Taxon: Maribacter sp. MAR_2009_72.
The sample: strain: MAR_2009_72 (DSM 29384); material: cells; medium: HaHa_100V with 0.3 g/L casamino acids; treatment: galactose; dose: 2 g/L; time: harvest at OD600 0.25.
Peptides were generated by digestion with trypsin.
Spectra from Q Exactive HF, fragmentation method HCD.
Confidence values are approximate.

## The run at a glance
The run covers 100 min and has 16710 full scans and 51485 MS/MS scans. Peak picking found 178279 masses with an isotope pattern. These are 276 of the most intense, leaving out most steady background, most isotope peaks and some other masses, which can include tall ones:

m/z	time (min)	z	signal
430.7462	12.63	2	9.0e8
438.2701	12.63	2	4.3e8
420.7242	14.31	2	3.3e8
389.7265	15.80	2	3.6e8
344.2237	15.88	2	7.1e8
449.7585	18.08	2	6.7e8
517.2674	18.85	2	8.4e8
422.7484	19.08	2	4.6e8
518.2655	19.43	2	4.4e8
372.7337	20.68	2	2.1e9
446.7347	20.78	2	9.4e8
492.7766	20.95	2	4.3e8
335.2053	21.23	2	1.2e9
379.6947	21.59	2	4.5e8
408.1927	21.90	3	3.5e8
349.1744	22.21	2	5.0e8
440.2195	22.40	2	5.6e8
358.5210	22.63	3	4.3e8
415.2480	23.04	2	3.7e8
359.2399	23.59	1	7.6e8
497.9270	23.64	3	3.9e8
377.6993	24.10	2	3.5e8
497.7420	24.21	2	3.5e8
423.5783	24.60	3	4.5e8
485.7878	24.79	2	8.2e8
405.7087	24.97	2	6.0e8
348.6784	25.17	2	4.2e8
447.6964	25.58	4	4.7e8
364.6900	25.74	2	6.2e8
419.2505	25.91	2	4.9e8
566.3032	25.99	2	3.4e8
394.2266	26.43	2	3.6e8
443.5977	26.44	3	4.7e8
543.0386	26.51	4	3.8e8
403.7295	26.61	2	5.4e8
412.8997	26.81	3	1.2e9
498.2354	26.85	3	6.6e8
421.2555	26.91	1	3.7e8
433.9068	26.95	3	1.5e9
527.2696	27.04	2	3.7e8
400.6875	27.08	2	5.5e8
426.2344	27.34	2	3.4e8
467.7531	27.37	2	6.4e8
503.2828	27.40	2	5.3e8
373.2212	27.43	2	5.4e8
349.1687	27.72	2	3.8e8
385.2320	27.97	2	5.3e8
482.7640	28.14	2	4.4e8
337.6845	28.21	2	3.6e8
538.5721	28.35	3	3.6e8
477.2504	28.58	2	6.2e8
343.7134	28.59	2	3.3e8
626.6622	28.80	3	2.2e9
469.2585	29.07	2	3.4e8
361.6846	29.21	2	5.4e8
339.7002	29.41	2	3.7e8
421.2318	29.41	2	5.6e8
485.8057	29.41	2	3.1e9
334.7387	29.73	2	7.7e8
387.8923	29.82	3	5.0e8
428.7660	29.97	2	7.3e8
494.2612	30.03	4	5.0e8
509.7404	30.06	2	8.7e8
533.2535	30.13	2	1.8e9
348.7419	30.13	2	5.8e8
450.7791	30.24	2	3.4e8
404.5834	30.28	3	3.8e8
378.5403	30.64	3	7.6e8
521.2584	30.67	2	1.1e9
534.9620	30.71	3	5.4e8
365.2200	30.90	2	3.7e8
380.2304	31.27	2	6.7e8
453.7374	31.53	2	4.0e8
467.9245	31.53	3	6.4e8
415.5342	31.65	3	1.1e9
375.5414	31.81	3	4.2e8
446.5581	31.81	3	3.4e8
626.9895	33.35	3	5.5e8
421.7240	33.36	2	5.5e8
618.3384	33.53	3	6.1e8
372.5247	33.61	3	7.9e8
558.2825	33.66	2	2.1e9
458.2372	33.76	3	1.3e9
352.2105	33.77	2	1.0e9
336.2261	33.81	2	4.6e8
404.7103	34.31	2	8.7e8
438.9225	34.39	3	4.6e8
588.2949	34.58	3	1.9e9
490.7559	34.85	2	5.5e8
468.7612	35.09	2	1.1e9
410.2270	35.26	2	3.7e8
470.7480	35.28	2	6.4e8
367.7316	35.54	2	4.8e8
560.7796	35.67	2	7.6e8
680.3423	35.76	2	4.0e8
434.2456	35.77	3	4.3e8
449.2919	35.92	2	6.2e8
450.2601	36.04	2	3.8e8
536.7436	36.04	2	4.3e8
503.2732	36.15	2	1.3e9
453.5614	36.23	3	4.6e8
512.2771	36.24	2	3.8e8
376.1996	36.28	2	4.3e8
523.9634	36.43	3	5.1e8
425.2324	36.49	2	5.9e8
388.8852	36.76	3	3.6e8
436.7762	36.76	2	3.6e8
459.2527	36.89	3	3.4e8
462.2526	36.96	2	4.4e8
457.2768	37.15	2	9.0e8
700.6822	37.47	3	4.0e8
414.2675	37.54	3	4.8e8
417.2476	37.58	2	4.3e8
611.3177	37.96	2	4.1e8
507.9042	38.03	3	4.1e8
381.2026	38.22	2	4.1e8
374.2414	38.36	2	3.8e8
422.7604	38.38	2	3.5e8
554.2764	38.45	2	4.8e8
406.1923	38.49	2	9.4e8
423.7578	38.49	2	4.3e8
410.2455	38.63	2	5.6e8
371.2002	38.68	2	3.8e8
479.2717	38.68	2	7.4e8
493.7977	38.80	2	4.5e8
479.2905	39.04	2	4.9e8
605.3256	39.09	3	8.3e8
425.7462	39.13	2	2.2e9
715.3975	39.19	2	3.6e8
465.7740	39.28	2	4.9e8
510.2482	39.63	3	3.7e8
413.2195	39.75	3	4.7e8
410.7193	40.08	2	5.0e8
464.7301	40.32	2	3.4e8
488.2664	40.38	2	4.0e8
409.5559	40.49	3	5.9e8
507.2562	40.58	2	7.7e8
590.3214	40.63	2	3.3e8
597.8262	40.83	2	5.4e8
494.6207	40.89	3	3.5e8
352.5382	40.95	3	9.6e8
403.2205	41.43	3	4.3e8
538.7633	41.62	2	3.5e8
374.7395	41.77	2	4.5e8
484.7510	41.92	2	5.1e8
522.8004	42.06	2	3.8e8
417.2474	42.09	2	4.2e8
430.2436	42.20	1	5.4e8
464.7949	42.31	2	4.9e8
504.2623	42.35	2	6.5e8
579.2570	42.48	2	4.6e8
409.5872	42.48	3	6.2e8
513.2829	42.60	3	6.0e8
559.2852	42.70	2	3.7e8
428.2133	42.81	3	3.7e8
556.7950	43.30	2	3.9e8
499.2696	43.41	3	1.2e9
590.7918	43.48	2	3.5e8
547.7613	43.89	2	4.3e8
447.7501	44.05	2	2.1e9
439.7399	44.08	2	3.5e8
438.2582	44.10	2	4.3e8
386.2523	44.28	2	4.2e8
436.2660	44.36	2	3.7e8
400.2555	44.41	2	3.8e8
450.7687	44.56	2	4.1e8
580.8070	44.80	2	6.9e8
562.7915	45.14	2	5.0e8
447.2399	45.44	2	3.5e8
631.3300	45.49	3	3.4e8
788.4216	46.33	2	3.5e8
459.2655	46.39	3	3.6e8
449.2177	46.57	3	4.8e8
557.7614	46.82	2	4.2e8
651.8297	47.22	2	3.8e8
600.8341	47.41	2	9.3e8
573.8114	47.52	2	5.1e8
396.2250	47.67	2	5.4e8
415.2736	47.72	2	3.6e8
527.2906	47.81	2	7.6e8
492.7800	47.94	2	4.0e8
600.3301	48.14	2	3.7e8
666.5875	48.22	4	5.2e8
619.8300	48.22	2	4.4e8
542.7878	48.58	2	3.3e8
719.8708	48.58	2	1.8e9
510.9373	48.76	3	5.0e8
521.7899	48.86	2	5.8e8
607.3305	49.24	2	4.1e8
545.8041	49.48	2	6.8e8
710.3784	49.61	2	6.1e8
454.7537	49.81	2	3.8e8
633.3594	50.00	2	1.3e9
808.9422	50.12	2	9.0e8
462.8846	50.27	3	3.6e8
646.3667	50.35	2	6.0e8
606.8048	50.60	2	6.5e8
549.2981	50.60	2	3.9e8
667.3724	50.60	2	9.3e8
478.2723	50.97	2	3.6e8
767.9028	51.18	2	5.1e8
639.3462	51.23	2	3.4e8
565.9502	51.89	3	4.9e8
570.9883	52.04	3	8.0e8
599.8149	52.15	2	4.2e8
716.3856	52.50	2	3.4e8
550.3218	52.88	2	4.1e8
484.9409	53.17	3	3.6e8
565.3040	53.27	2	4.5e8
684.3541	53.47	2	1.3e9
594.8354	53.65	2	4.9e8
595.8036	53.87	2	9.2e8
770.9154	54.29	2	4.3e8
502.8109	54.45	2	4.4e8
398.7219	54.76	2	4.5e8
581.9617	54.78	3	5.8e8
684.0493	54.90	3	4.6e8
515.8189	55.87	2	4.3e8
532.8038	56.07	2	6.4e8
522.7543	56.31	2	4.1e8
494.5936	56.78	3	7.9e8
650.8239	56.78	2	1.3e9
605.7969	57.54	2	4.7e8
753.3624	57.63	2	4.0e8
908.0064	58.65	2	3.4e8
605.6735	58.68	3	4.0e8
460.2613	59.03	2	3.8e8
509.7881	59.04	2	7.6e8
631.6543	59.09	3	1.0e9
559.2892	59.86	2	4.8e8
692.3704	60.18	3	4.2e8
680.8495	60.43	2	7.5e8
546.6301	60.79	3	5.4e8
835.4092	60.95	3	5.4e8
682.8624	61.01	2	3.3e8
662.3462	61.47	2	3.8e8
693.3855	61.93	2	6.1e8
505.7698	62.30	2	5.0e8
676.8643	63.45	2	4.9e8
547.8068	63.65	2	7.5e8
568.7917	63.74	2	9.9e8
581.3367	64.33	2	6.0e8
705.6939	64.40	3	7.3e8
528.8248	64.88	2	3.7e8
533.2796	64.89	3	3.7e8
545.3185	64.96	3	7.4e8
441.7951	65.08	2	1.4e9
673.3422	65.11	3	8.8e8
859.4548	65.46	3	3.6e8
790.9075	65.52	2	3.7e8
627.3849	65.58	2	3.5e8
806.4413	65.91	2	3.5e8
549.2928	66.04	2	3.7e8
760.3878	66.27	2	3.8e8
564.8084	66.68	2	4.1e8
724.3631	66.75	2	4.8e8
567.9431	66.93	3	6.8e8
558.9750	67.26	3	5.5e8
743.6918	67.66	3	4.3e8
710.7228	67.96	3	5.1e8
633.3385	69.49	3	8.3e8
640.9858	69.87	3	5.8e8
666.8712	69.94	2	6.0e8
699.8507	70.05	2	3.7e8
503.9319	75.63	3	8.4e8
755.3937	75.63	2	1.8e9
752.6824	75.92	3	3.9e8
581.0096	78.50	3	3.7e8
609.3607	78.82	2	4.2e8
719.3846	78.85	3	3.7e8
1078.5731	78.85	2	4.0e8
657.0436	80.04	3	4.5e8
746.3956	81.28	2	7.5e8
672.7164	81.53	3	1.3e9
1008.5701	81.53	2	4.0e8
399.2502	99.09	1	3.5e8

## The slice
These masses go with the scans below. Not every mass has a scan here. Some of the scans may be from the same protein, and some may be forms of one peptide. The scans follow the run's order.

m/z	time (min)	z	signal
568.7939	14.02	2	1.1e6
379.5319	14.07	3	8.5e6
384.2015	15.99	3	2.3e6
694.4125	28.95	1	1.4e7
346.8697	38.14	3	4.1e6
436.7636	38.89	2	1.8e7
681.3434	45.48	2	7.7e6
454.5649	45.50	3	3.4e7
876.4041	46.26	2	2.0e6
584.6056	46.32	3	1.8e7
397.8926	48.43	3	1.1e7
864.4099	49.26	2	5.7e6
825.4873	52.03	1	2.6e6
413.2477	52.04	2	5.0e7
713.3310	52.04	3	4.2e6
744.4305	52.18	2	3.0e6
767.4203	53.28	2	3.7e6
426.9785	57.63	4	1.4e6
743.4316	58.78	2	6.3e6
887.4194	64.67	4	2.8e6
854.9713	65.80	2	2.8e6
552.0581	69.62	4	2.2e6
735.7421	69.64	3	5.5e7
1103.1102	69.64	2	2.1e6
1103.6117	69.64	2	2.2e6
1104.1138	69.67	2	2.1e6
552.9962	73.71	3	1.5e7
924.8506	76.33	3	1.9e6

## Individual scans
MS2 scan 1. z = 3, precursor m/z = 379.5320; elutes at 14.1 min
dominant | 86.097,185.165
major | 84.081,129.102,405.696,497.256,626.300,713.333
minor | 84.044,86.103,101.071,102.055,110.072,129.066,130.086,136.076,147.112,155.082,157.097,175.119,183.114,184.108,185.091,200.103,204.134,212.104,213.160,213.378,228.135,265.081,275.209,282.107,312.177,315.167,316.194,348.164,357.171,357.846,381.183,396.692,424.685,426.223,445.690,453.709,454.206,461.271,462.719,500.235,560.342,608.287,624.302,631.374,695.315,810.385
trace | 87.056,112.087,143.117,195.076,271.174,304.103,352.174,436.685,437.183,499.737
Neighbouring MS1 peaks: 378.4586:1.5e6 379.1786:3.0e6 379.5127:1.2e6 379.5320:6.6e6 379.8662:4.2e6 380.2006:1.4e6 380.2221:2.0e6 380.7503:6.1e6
Fragment assignments:
84.04 immonium E-H2O
86.10 immonium L/I
87.06 immonium N
102.06 immonium E
110.07 immonium H
112.09 immonium R-NH3
157.10 int(PS-CO)
175.12 y1
184.11 int(NP-CO)
185.09 int(PS)
185.17 a2
212.10 int(NP)
213.16 b2
228.14 int(IN)
312.18 y2
348.16 y6-H2O 2+
357.17 y6 2+
396.69 y7-H2O 2+
405.70 y7 2+
426.22 y3
453.71 y8-H2O 2+
454.21 y8-NH3 2+
462.72 y8 2+
497.26 y4
608.29 y5-H2O
626.30 y5
713.33 y6
810.39 y7
Call: VINPSEANHR (99%)

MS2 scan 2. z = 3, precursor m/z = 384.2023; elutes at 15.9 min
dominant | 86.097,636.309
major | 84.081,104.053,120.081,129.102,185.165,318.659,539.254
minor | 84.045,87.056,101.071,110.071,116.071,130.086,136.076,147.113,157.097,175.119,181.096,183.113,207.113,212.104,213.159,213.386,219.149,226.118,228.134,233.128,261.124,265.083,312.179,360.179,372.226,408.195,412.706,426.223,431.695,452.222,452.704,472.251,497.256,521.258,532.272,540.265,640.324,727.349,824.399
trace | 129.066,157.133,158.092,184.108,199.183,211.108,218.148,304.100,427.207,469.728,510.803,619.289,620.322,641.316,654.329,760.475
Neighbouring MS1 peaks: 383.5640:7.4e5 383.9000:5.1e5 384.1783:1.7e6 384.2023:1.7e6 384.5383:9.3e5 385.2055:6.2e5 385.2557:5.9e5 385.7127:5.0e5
Against scan 1, this peptide measures about 14.01 Da heavier. The peaks in common include scan 1's b2, y1, y2, y3 and y4. Shifted by that mass, divided by the ion's charge: scan 1's y5 to 640.32, y6 to 727.35, y7 to 824.40, y7 2+ to 412.71, y8 2+ to 469.73.
Fragment assignments:
86.10 immonium L/I
87.06 immonium N
110.07 immonium H
158.09 y1-NH3
175.12 y1
185.17 a2
213.16 b2
312.18 y2
412.71 y7 2+
426.22 y3
469.73 y8 2+
497.26 y4
640.32 y5
727.35 y6
824.40 y7
Call: VINPSE(+14.02)ANHR (90%)

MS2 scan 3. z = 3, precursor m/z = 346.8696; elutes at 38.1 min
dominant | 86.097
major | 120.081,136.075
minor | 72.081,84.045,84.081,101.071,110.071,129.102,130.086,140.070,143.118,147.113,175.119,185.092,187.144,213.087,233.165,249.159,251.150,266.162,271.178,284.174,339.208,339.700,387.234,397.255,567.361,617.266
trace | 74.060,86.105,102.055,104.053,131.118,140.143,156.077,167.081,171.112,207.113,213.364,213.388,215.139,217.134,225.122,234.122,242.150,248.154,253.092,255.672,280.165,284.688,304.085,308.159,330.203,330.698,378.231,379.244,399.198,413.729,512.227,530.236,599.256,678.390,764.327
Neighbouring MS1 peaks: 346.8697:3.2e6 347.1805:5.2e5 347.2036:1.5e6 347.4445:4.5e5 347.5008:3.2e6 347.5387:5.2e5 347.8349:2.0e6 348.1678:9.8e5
Fragment assignments:
74.06 y1 2+
84.05 immonium E-H2O
84.08 immonium K-NH3
86.10 immonium L/I
101.07 immonium Q
102.06 a1
110.07 immonium H
129.10 y1-H2O
130.09 y1-NH3
147.11 y1
213.09 b2-H2O
255.67 y4 2+
266.16 y2-H2O
284.17 y2
339.70 y6-NH3 2+
379.24 y3-H2O
397.26 y3
512.23 b5-NH3
567.36 y5
678.39 y6-NH3
Call: ETLQGLLHK (99%)

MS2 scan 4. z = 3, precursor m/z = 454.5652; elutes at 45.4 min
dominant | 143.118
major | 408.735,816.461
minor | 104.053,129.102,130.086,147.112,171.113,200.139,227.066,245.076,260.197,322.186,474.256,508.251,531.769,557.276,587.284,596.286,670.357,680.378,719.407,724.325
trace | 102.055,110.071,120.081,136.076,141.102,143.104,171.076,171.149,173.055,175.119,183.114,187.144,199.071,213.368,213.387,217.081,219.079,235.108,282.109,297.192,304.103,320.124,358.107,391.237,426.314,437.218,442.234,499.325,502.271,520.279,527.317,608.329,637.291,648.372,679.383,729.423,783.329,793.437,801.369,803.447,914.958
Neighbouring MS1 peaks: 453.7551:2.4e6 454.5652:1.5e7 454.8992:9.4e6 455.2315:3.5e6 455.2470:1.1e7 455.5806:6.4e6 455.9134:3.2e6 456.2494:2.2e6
Fragment assignments:
102.06 immonium E
104.05 immonium M
129.10 y1-H2O
130.09 y1-NH3
143.12 a2
147.11 y1
171.11 b2
200.14 int(AK)
217.08 int(ED-CO)
227.07 int(ED-H2O)
245.08 int(ED)
260.20 y2
297.19 int(PAK)
391.24 y3
408.74 y7 2+
474.26 y8 2+
502.27 y4-H2O
520.28 y4
531.77 y9 2+
557.28 int(PAKEM)
587.28 y10-H2O 2+
596.29 y10 2+
648.37 y5
670.36 int(PAKEML)
719.41 y6
816.46 y7
Call: GLEDMPAKEMLK (99%)
Another precursor seems to contribute: IKGDIISEADFR (3+), giving y1 175.12, y2 322.19, y4 508.25, b5 527.32, y5 637.29, y6 724.33

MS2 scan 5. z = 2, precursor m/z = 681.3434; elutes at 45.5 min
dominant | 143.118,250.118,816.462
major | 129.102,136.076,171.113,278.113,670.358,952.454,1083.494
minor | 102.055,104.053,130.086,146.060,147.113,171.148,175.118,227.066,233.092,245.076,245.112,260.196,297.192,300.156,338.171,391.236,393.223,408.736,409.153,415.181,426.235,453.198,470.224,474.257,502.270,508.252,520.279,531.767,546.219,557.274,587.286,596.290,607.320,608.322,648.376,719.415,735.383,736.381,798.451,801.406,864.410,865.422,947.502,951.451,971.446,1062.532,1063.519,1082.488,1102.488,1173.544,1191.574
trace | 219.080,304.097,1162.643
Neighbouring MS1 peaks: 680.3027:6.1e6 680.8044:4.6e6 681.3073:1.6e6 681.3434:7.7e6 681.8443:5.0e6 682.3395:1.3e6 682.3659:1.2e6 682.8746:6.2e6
The same neutral mass as scan 4, in a different charge state and at about the same time. Recurring here: scan 4's y4, y5, y6, y7, y7 2+, y8 2+, y9 2+ and y10 2+.
Fragment assignments:
102.06 immonium E
104.05 immonium M
129.10 y1-H2O
130.09 y1-NH3
143.12 a2
147.11 y1
171.11 b2
227.07 int(ED-H2O)
245.08 int(ED)
260.20 y2
297.19 int(PAK)
300.16 b3
391.24 y3
408.74 y7 2+
415.18 b4
426.24 int(PAKE)
474.26 y8 2+
502.27 y4-H2O
520.28 y4
531.77 y9 2+
546.22 b5
557.27 int(PAKEM)
587.29 y10-H2O 2+
596.29 y10 2+
648.38 y5
670.36 int(PAKEML)
719.42 y6
798.45 y7-H2O
816.46 y7
947.50 y8
971.45 b9
1062.53 y9
1102.49 b10
1191.57 y10
Call: GLEDMPAKEMLK (99%)
Another precursor seems to contribute: NYMSEQVDFAR (2+), giving y1 175.12, b2 278.11, y3 393.22, b3 409.15, y4 508.25, y5 607.32, y8 951.45, y9 1082.49

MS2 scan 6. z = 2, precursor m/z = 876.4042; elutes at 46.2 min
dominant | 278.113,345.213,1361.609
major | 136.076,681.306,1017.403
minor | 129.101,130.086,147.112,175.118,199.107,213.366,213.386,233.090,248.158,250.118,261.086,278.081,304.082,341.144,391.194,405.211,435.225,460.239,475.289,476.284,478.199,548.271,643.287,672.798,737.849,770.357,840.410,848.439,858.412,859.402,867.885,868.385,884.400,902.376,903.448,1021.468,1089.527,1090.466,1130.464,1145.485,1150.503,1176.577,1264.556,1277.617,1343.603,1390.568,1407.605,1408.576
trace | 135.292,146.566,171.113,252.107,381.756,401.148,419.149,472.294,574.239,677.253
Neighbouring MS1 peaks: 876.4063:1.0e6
Fragment assignments:
129.10 y1-H2O
130.09 y1-NH3
136.08 immonium Y
147.11 y1
171.11 int(PT-CO)
199.11 int(PT)
248.16 y2
250.12 a2
252.11 int(HN)
261.09 b2-NH3
278.11 b2
341.14 int(PNE)
345.21 y3
391.19 b3
460.24 y4
478.20 int(PNEH)
672.80 y11-NH3 2+
681.31 y11 2+
737.85 y12 2+
770.36 y6
867.89 parent-NH3 2+
868.39 b7
884.40 y7
1021.47 y8
1145.49 b9
1150.50 y9
1264.56 y10
1343.60 y11-H2O
1361.61 y11
1390.57 b11-NH3
1407.61 b11
Call: YNLPNEHNYFDPTK (99%)

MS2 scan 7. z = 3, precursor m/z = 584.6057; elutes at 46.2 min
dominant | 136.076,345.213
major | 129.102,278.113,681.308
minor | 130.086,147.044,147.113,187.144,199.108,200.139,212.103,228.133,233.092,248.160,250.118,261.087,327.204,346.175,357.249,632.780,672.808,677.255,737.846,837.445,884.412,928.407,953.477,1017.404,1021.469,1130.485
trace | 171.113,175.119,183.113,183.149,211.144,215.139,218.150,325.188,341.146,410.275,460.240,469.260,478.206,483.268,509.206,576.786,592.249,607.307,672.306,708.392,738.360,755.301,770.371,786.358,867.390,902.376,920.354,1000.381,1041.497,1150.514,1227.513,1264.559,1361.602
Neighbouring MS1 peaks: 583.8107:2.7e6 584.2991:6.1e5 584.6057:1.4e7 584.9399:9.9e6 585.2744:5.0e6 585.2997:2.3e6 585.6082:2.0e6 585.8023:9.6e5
Same neutral mass as scan 6, at another charge and at about the same time. Recurring here: that scan's y6, y7, y8, y9, y10, y11, y11 2+ and y12 2+.
Fragment assignments:
129.10 y1-H2O
130.09 y1-NH3
136.08 immonium Y
147.11 y1
171.11 int(PT-CO)
183.15 int(LP-CO)
199.11 int(PT)
200.14 int(NL-CO)
211.14 int(LP)
212.10 int(PN)
228.13 int(NL)
248.16 y2
250.12 a2
261.09 b2-NH3
278.11 b2
325.19 int(NLP)
327.20 y3-H2O
341.15 int(PNE)
345.21 y3
460.24 y4
478.21 int(PNEH)
592.25 int(PNEHN)
607.31 y5
632.78 y10 2+
672.31 y11-H2O 2+
672.81 y11-H2O 2+ M+1
681.31 y11 2+
737.85 y12 2+
770.37 y6
786.36 y13-NH3 2+
867.39 y7-NH3
884.41 y7
1021.47 y8
1150.51 y9
1264.56 y10
1361.60 y11
Call: YNLPNEHNYFDPTK (99%)

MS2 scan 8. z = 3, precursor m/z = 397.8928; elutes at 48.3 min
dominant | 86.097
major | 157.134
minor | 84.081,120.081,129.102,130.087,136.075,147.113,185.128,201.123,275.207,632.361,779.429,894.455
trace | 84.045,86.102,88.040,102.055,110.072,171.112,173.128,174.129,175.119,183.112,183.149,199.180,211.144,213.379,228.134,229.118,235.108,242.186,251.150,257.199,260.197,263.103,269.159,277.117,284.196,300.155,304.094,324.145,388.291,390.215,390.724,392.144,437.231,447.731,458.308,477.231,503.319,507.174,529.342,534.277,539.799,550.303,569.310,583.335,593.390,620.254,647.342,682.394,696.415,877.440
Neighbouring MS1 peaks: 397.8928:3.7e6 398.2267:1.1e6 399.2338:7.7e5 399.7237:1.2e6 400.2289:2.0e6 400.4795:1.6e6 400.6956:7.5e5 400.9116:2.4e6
Fragment assignments:
84.05 immonium E-H2O
84.08 immonium K-NH3
86.10 immonium L/I
88.04 immonium D
102.06 immonium E
120.08 immonium F
129.10 y1-H2O
130.09 y1-NH3
147.11 y1
157.13 a2
185.13 b2
201.12 int(LD-CO)
229.12 int(LD)
235.11 int(DF-CO)
242.19 int(IK)
257.20 y2-H2O
263.10 int(DF)
275.21 y2
277.12 int(FE)
300.16 int(ALD)
388.29 y3
390.22 y6 2+
392.14 int(DFE)
447.73 y7 2+
503.32 y4
507.17 int(DFED)
632.36 y5
779.43 y6
894.46 y7
Call: IALDFEDIKK (99%)

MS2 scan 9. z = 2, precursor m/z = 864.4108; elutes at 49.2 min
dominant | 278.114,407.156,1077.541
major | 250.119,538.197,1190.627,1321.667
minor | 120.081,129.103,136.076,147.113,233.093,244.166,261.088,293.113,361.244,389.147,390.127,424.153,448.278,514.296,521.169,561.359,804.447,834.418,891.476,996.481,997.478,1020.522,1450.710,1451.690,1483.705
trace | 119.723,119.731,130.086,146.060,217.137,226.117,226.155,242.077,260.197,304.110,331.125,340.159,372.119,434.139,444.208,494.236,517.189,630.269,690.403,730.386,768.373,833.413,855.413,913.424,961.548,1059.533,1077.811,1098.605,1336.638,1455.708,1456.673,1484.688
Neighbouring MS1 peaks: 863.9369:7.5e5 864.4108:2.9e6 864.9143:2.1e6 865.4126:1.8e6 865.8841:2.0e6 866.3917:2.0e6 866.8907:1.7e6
Fragment assignments:
129.10 y1-H2O
130.09 y1-NH3
136.08 immonium Y
147.11 y1
250.12 a2
260.20 y2
261.09 b2-NH3
278.11 b2
293.11 int(YE)
331.13 int(ESN)
361.24 y3
389.15 b3-H2O
390.13 b3-NH3
407.16 b3
424.15 int(YEM)
444.21 int(SNEI)
448.28 y4
521.17 b4-NH3
538.20 b4
561.36 y5
690.40 y6
804.45 y7
855.41 parent-H2O 2+
891.48 y8
1020.52 y9
1059.53 y10-H2O
1077.54 y10
1190.63 y11
1321.67 y12
1450.71 y13
Call: NYEMIGESNEISTIK (99%)

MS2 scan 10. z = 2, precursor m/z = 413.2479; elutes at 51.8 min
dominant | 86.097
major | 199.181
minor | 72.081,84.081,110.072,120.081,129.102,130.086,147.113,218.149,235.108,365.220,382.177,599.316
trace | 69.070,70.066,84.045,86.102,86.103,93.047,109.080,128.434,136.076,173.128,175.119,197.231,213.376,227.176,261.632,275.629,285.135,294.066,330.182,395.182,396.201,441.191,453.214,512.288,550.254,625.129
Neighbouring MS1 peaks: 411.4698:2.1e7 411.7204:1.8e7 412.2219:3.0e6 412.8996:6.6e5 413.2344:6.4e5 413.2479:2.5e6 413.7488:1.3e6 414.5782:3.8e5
Fragment assignments:
84.08 immonium K-NH3
86.10 immonium L/I
120.08 immonium F
129.10 y1-H2O
130.09 y1-NH3
147.11 y1
199.18 a2
218.15 y2
227.18 b2
235.11 int(SF)
365.22 y3
382.18 int(SFF)
453.21 int(SFFA)
512.29 y4
599.32 y5
Call: IISFFAK (99%)

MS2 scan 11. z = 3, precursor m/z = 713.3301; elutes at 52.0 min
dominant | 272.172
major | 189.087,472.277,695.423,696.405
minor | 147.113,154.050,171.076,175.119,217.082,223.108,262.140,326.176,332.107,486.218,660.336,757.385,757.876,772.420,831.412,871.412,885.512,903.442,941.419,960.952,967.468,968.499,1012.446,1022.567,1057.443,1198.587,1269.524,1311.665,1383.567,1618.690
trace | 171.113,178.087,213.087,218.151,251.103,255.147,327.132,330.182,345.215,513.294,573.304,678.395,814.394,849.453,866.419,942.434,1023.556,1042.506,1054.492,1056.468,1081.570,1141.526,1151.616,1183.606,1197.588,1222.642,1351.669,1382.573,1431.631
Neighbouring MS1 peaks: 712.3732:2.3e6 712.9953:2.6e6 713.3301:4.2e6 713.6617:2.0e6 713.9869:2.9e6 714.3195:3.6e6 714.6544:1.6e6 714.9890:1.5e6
Fragment assignments:
147.11 y1
189.09 a2
217.08 b2
262.14 y2
332.11 b3
472.28 y4
757.88 y14 2+
772.42 y8
831.41 y15 2+
866.42 y16-NH3 2+
885.51 y9
903.44 y17 2+
960.95 y18 2+
1022.57 y10
1151.62 y11
1222.64 y12
1351.67 y13
Call: SEDGSFYEAEHLGGSVPIDK selected as M+1 (99%)

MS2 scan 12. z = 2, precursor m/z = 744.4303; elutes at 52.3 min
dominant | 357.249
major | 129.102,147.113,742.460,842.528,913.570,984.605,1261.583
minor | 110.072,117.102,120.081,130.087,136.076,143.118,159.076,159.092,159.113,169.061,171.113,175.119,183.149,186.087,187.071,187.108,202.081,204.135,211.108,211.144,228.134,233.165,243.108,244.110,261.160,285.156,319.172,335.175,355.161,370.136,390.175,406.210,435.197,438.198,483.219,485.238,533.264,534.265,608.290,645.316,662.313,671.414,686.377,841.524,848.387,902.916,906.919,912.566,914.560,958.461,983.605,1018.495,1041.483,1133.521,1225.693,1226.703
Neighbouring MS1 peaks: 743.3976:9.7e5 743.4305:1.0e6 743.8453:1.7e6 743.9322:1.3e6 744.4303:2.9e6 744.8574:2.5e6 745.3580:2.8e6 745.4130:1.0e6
Fragment assignments:
120.08 immonium F
175.12 y1
233.17 a2
261.16 b2
671.41 y6
742.46 y7
841.52 y8
842.53 y8 M+1
912.57 y9
913.57 y9 M+1
983.61 y10
984.61 y10 M+1
1225.69 y13
1226.70 y13 M+1
Call: IFGGQAAVAGNIIVR selected as M+2 (95%)

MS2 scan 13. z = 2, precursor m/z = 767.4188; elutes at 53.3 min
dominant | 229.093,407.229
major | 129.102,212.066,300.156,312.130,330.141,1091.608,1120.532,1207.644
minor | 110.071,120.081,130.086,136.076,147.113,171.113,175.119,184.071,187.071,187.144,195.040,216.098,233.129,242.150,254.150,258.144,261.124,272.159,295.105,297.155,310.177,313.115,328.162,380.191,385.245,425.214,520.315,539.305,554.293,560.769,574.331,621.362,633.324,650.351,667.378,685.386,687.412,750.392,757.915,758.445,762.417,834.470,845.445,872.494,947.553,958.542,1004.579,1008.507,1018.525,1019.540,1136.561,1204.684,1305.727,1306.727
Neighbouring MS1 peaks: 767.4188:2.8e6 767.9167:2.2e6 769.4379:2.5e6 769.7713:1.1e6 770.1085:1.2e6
Fragment assignments:
129.10 y1-H2O
130.09 y1-NH3
136.08 immonium Y
147.11 y1
171.11 int(GL)
212.07 b2-NH3
216.10 int(NT)
229.09 b2
233.13 int(PY-CO)
258.14 int(ISG)
261.12 int(PY)
310.18 y2
312.13 b3-H2O
313.12 b3-NH3
330.14 b3
407.23 y3
425.21 b4-H2O
520.32 y4
621.36 y5
834.47 y7
947.55 y8
1004.58 y9
1091.61 y10
1204.68 y11
1207.64 b12-NH3
1305.73 y12
Call: NNTISGLNVTIPYK (99%)
Another precursor seems to contribute: NNVSTFNAIGGALTR (2+), giving y1 175.12, b3 328.16, y6 574.33, y7 687.41, y9 872.49

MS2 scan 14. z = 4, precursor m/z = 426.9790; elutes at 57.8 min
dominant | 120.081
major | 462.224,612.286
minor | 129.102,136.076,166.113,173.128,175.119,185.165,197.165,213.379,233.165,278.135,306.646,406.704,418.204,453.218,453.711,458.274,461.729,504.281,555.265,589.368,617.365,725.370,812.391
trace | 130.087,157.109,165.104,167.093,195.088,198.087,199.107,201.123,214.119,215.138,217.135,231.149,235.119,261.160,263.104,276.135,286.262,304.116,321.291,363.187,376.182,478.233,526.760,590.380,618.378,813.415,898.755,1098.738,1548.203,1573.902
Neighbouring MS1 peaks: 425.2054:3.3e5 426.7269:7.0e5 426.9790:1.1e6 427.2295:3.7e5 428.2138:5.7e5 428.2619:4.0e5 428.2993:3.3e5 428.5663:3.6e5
Fragment assignments:
120.08 immonium F
157.11 y1-H2O
167.09 int(GH-CO)
173.13 int(SI-CO)
175.12 y1
195.09 int(GH)
201.12 int(SI)
233.17 int(IF-CO)
261.16 int(IF)
263.10 int(FD)
276.14 int(FQ)
278.14 y4 2+
306.65 y5 2+
363.19 y6 2+
406.70 y7 2+
418.20 y3
461.73 y8-H2O 2+
462.22 y8-NH3 2+
504.28 b4
555.27 y4
589.37 a5
612.29 y5
617.37 b5
725.37 y6
812.39 y7
Call: KIFDIFQSIGHNER selected as M+1 (99%)

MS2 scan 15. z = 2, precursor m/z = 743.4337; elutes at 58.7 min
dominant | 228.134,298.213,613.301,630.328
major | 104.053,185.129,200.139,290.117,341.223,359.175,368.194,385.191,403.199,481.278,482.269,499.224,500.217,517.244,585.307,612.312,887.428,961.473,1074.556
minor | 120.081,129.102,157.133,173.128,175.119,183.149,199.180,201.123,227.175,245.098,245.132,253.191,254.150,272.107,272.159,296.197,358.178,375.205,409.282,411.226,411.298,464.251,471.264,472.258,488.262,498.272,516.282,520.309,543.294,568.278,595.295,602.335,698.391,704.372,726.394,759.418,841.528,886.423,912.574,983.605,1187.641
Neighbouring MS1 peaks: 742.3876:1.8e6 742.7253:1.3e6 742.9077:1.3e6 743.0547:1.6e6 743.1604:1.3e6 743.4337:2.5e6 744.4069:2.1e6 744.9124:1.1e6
Fragment assignments:
120.08 immonium F
175.12 y1
375.21 b4
726.39 b8-H2O
841.53 y8
912.57 y9
983.61 y10
Call: IFGGQAAVAGNIIVR (75%); or ALILLSDGTIFHGK selected as M+1 (10%)

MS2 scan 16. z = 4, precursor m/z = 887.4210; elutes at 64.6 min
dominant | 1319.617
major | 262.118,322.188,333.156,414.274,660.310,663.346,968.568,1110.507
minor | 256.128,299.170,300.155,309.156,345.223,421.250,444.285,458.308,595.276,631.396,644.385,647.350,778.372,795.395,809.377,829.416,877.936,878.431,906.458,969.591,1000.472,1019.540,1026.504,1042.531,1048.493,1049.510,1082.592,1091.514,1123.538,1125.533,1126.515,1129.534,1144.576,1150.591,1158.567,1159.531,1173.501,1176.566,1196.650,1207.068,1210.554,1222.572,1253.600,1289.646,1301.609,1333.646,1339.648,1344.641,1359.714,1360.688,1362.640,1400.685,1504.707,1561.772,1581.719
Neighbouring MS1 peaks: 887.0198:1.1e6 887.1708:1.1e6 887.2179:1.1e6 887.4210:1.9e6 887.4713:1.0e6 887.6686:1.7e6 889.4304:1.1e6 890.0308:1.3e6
Fragment assignments:
660.31 y12 2+
809.38 y15 2+
878.43 y24 3+
1091.51 y10
1222.57 y11
1301.61 y12-H2O
1319.62 y12
Call: NYAYLSAEEEEGMKIAQANIPMDDDGKISVDK selected as M+2 (50%)

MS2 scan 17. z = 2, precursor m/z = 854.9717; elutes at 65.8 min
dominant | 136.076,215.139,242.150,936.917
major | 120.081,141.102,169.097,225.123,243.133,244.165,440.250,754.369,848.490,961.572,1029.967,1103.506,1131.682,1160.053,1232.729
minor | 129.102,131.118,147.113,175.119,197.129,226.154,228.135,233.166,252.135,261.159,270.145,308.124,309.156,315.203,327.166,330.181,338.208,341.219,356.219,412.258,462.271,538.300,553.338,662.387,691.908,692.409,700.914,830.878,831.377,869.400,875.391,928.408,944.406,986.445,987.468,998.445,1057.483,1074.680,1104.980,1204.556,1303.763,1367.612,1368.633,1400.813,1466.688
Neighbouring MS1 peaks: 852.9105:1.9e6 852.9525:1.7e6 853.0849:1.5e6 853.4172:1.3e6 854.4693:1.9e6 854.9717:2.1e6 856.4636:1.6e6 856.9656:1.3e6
Fragment assignments:
120.08 immonium F
129.10 y1-H2O
136.08 immonium Y
147.11 y1
226.15 y2-H2O
244.17 y2
252.14 int(PAT-H2O)
270.15 int(PAT)
308.12 b3
315.20 y3
327.17 int(PATG)
440.25 int(PATGI)
462.27 y4
553.34 int(PATGII)
662.39 y6
691.91 y14-H2O 2+
692.41 y14-H2O 2+ M+1
700.91 y14 2+
848.49 y8
961.57 y9
1131.68 y11
1232.73 y12
1303.76 y13
1400.81 y14
Call: SGYPATGIISVTVFAPK selected as M+1 (99%)

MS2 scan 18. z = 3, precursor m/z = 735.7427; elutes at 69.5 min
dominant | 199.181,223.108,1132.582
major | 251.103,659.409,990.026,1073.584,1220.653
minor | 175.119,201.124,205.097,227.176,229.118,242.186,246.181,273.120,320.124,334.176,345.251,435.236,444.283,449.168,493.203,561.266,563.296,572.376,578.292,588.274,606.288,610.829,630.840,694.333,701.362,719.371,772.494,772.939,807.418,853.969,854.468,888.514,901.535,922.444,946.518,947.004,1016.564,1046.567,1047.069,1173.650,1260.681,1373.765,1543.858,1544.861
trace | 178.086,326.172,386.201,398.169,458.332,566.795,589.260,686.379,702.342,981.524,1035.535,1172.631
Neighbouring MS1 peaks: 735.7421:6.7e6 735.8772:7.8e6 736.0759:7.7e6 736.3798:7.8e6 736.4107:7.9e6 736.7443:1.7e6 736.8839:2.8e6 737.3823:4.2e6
Fragment assignments:
175.12 y1
199.18 a2
201.12 int(LS)
227.18 b2
229.12 int(LD)
242.19 int(LK)
273.12 int(SGQ)
326.17 int(PLD)
334.18 int(YGI)
386.20 int(LSGQ)
435.24 y3
563.30 y4
566.80 y9 2+
630.84 y10 2+
694.33 y5
701.36 b7-H2O
702.34 b7-NH3
719.37 b7
807.42 y6
853.97 y14 2+
854.47 y14 2+ M+1
922.44 y7
946.52 y16 2+
981.52 y17-NH3 2+
990.03 y17 2+
1035.54 y8
1046.57 y18 2+
1047.07 y18 2+ M+1
1132.58 y9
1260.68 y10
1373.77 y11
1543.86 y13
1544.86 y13 M+1
Call: ILSGQYGILKPLDLMQPYR (99%)

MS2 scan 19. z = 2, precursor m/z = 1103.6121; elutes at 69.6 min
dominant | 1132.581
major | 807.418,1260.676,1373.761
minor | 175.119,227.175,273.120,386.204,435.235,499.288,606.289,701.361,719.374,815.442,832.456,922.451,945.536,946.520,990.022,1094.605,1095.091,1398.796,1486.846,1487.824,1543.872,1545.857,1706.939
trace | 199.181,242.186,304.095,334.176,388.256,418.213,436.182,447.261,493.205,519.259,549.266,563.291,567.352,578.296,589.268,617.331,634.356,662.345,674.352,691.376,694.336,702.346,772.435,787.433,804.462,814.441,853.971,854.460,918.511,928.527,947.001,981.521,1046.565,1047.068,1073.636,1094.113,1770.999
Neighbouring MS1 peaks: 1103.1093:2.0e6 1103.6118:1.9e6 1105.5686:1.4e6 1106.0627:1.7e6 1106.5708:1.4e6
Fragment assignments:
175.12 y1
199.18 a2
227.18 b2
242.19 int(LK)
273.12 int(SGQ)
334.18 int(YGI)
386.20 int(LSGQ)
418.21 y3-NH3
435.24 y3
436.18 int(SGQY)
447.26 int(YGIL)
499.29 b5
563.29 y4
634.36 a6
662.35 b6
691.38 a7
694.34 y5
701.36 b7-H2O
702.35 b7-NH3
719.37 b7
772.44 y13 2+
804.46 a8
807.42 y6
814.44 b8-H2O
815.44 b8-NH3
832.46 b8
853.97 y14 2+
922.45 y7
928.53 b9-NH3
945.54 b9
946.52 y16 2+
981.52 y17-NH3 2+
990.02 y17 2+
1046.57 y18 2+
1047.07 y18 2+ M+1
1073.64 b10
1094.11 parent-H2O 2+
1094.61 parent-NH3 2+
1132.58 y9
1260.68 y10
1373.76 y11
1398.80 b13
1486.85 y12
1543.87 y13
1706.94 y14
1771.00 b16
Call: ILSGQYGILKPLDLMQPYR selected as M+1 (99%)

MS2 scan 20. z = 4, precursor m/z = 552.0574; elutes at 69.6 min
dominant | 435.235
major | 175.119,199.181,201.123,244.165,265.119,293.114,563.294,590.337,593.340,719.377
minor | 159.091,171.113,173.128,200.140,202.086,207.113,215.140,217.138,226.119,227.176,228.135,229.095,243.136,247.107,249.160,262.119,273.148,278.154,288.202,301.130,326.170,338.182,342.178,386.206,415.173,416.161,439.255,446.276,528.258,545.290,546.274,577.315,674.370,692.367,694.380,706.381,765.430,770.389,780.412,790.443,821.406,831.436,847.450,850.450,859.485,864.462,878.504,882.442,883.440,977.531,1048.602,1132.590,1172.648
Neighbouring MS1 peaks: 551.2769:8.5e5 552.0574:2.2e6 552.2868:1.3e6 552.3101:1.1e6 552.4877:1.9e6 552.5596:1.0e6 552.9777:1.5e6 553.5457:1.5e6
Same neutral mass as scan 18, in a different charge state and at about the same time. The peaks in common include scan 18's b2, b7, y1, y3, y4 and y9.
Fragment assignments:
175.12 y1
199.18 a2
227.18 b2
326.17 int(PLD)
338.18 y2
386.21 int(LSGQ)
435.24 y3
439.26 int(PLDL)
563.29 y4
719.38 b7
1132.59 y9
Call: ILSGQYGILKPLDLMQPYR (90%)

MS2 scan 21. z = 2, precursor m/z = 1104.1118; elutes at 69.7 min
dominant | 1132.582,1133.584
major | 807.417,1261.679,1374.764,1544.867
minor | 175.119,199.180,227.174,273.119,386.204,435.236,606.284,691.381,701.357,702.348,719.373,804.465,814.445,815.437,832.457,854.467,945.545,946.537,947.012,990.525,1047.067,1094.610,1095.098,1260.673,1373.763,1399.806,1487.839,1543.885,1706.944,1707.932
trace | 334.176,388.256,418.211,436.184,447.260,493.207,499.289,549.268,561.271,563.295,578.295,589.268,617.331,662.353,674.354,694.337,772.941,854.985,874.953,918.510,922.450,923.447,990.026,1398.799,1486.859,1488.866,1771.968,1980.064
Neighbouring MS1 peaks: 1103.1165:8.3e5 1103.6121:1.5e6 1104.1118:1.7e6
Fragment assignments:
175.12 y1
199.18 a2
227.17 b2
273.12 int(SGQ)
334.18 int(YGI)
386.20 int(LSGQ)
418.21 y3-NH3
435.24 y3
436.18 int(SGQY)
447.26 int(YGIL)
499.29 b5
563.30 y4
662.35 b6
691.38 b13-NH3 2+
694.34 y5
701.36 b7-H2O
702.35 b7-NH3
719.37 b7
804.47 a8
807.42 y6
814.45 b8-H2O
815.44 b8-NH3
832.46 b8
922.45 y7
923.45 y7 M+1
945.55 b9
990.03 y17 2+
990.53 y17 2+ M+1
1094.61 parent-NH3 2+
1132.58 y9
1133.58 y9 M+1
1260.67 y10
1261.68 y10 M+1
1373.76 y11
1374.76 y11 M+1
1398.80 b13
1399.81 b13 M+1
1486.86 y12
1543.89 y13
1706.94 y14
Call: ILSGQYGILKPLDLMQPYR selected as M+2 (99%)

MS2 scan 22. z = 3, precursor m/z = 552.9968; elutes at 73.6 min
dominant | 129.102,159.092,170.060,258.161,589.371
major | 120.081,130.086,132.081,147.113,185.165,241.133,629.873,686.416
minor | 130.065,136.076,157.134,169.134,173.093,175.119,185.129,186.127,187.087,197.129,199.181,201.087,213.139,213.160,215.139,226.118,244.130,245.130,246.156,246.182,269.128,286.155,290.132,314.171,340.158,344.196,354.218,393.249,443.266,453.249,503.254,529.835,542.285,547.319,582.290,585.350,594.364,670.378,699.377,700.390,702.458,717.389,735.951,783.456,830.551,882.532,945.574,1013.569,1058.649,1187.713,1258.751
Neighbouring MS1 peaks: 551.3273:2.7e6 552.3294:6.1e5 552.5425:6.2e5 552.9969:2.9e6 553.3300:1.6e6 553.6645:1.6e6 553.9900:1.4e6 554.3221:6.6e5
Fragment assignments:
120.08 immonium F
129.10 y1-H2O
130.09 y1-NH3
147.11 y1
157.13 int(IA-CO)
159.09 immonium W
173.09 int(AE-CO)
185.13 int(IA)
185.17 int(VI-CO)
197.13 y3 2+
201.09 int(AE)
213.16 int(VI)
244.13 int(DK)
246.18 y2
258.16 a2
286.16 b2
314.17 int(IAE)
344.20 int(PVF)
393.25 y3
443.27 int(PVFV)
529.84 y9 2+
547.32 parent-NH3 3+
585.35 y10-H2O 2+
589.37 y5
594.36 y10 2+
629.87 y11 2+
686.42 y12 2+
702.46 y6
735.95 y13 2+
830.55 y7
945.57 y8
1058.65 y9
1187.71 y10
1258.75 y11
Call: WVIAELDKIPVFVK (99%)

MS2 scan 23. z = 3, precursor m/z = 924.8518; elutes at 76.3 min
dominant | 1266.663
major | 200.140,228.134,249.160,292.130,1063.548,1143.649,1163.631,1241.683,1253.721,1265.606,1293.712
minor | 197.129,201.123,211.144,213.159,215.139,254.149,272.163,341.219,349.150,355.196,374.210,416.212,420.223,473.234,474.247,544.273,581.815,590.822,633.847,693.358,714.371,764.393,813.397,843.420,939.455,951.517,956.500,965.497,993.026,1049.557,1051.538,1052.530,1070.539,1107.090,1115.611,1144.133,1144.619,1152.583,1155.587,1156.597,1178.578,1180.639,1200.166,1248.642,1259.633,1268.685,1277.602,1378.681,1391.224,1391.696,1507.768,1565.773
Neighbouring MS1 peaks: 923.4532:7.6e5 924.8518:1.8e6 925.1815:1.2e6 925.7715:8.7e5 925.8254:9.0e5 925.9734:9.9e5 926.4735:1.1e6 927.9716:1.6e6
Fragment assignments:
201.12 b2
254.15 b3-H2O
272.16 b3
355.20 b4-H2O
1143.65 y22 2+
1200.17 y23 2+
1241.68 b25 2+
1253.72 y12
Call: LSATLGSGINFITDKPILNGSVLLGDR selected as M+1 (50%); or LSATLGSGIN(+0.98)FITDKPILNGSVLLGDR (10%)

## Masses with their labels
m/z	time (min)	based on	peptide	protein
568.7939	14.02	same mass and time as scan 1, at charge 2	VINPSEANHR	-
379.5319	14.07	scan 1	VINPSEANHR	-
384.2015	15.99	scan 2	VINPSE(+14.02)ANHR	-
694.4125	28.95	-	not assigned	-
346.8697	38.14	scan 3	ETLQGLLHK	-
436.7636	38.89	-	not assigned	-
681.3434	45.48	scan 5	GLEDMPAKEMLK	-
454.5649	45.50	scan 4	GLEDMPAKEMLK	-
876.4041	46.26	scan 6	YNLPNEHNYFDPTK	-
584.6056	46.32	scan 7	YNLPNEHNYFDPTK	-
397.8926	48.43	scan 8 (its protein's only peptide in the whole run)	IALDFEDIKK	DNA-binding response regulator, LytR/AlgR family (A0A1H4TMM4) (rests on one peptide)
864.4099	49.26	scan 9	NYEMIGESNEISTIK	-
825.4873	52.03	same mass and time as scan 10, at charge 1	IISFFAK	UPF0246 protein SAMN05192540_0223 (A0A1H4J9C2)
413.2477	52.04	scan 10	IISFFAK	UPF0246 protein SAMN05192540_0223 (A0A1H4J9C2)
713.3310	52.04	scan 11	SEDGSFYEAEHLGGSVPIDK selected as M+1	-
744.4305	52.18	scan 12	IFGGQAAVAGNIIVR selected as M+2	-
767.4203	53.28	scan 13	NNTISGLNVTIPYK	-
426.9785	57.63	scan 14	KIFDIFQSIGHNER selected as M+1	-
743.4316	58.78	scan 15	IFGGQAAVAGNIIVR (uncertain)	-
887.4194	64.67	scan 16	NYAYLSAEEEEGMKIAQANIPMDDDGKISVDK selected as M+2 (uncertain)	-
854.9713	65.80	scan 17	SGYPATGIISVTVFAPK selected as M+1	-
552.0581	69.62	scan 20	ILSGQYGILKPLDLMQPYR	UPF0246 protein SAMN05192540_0223 (A0A1H4J9C2)
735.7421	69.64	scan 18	ILSGQYGILKPLDLMQPYR	UPF0246 protein SAMN05192540_0223 (A0A1H4J9C2)
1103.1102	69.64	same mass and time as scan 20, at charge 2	ILSGQYGILKPLDLMQPYR	UPF0246 protein SAMN05192540_0223 (A0A1H4J9C2)
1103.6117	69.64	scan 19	ILSGQYGILKPLDLMQPYR selected as M+1	UPF0246 protein SAMN05192540_0223 (A0A1H4J9C2)
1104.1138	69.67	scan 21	ILSGQYGILKPLDLMQPYR selected as M+2	UPF0246 protein SAMN05192540_0223 (A0A1H4J9C2)
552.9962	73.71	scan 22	WVIAELDKIPVFVK	-
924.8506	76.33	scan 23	LSATLGSGINFITDKPILNGSVLLGDR selected as M+1 (only a guess)	-

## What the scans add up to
- Scans 10, 18, 19, 20 and 21: 2 peptides of UPF0246 protein SAMN05192540_0223 (SAMN05192540_0223, A0A1H4J9C2, Maribacter dokdonensis). These scans cover residues 110-128 and 201-207 of its 253 residues.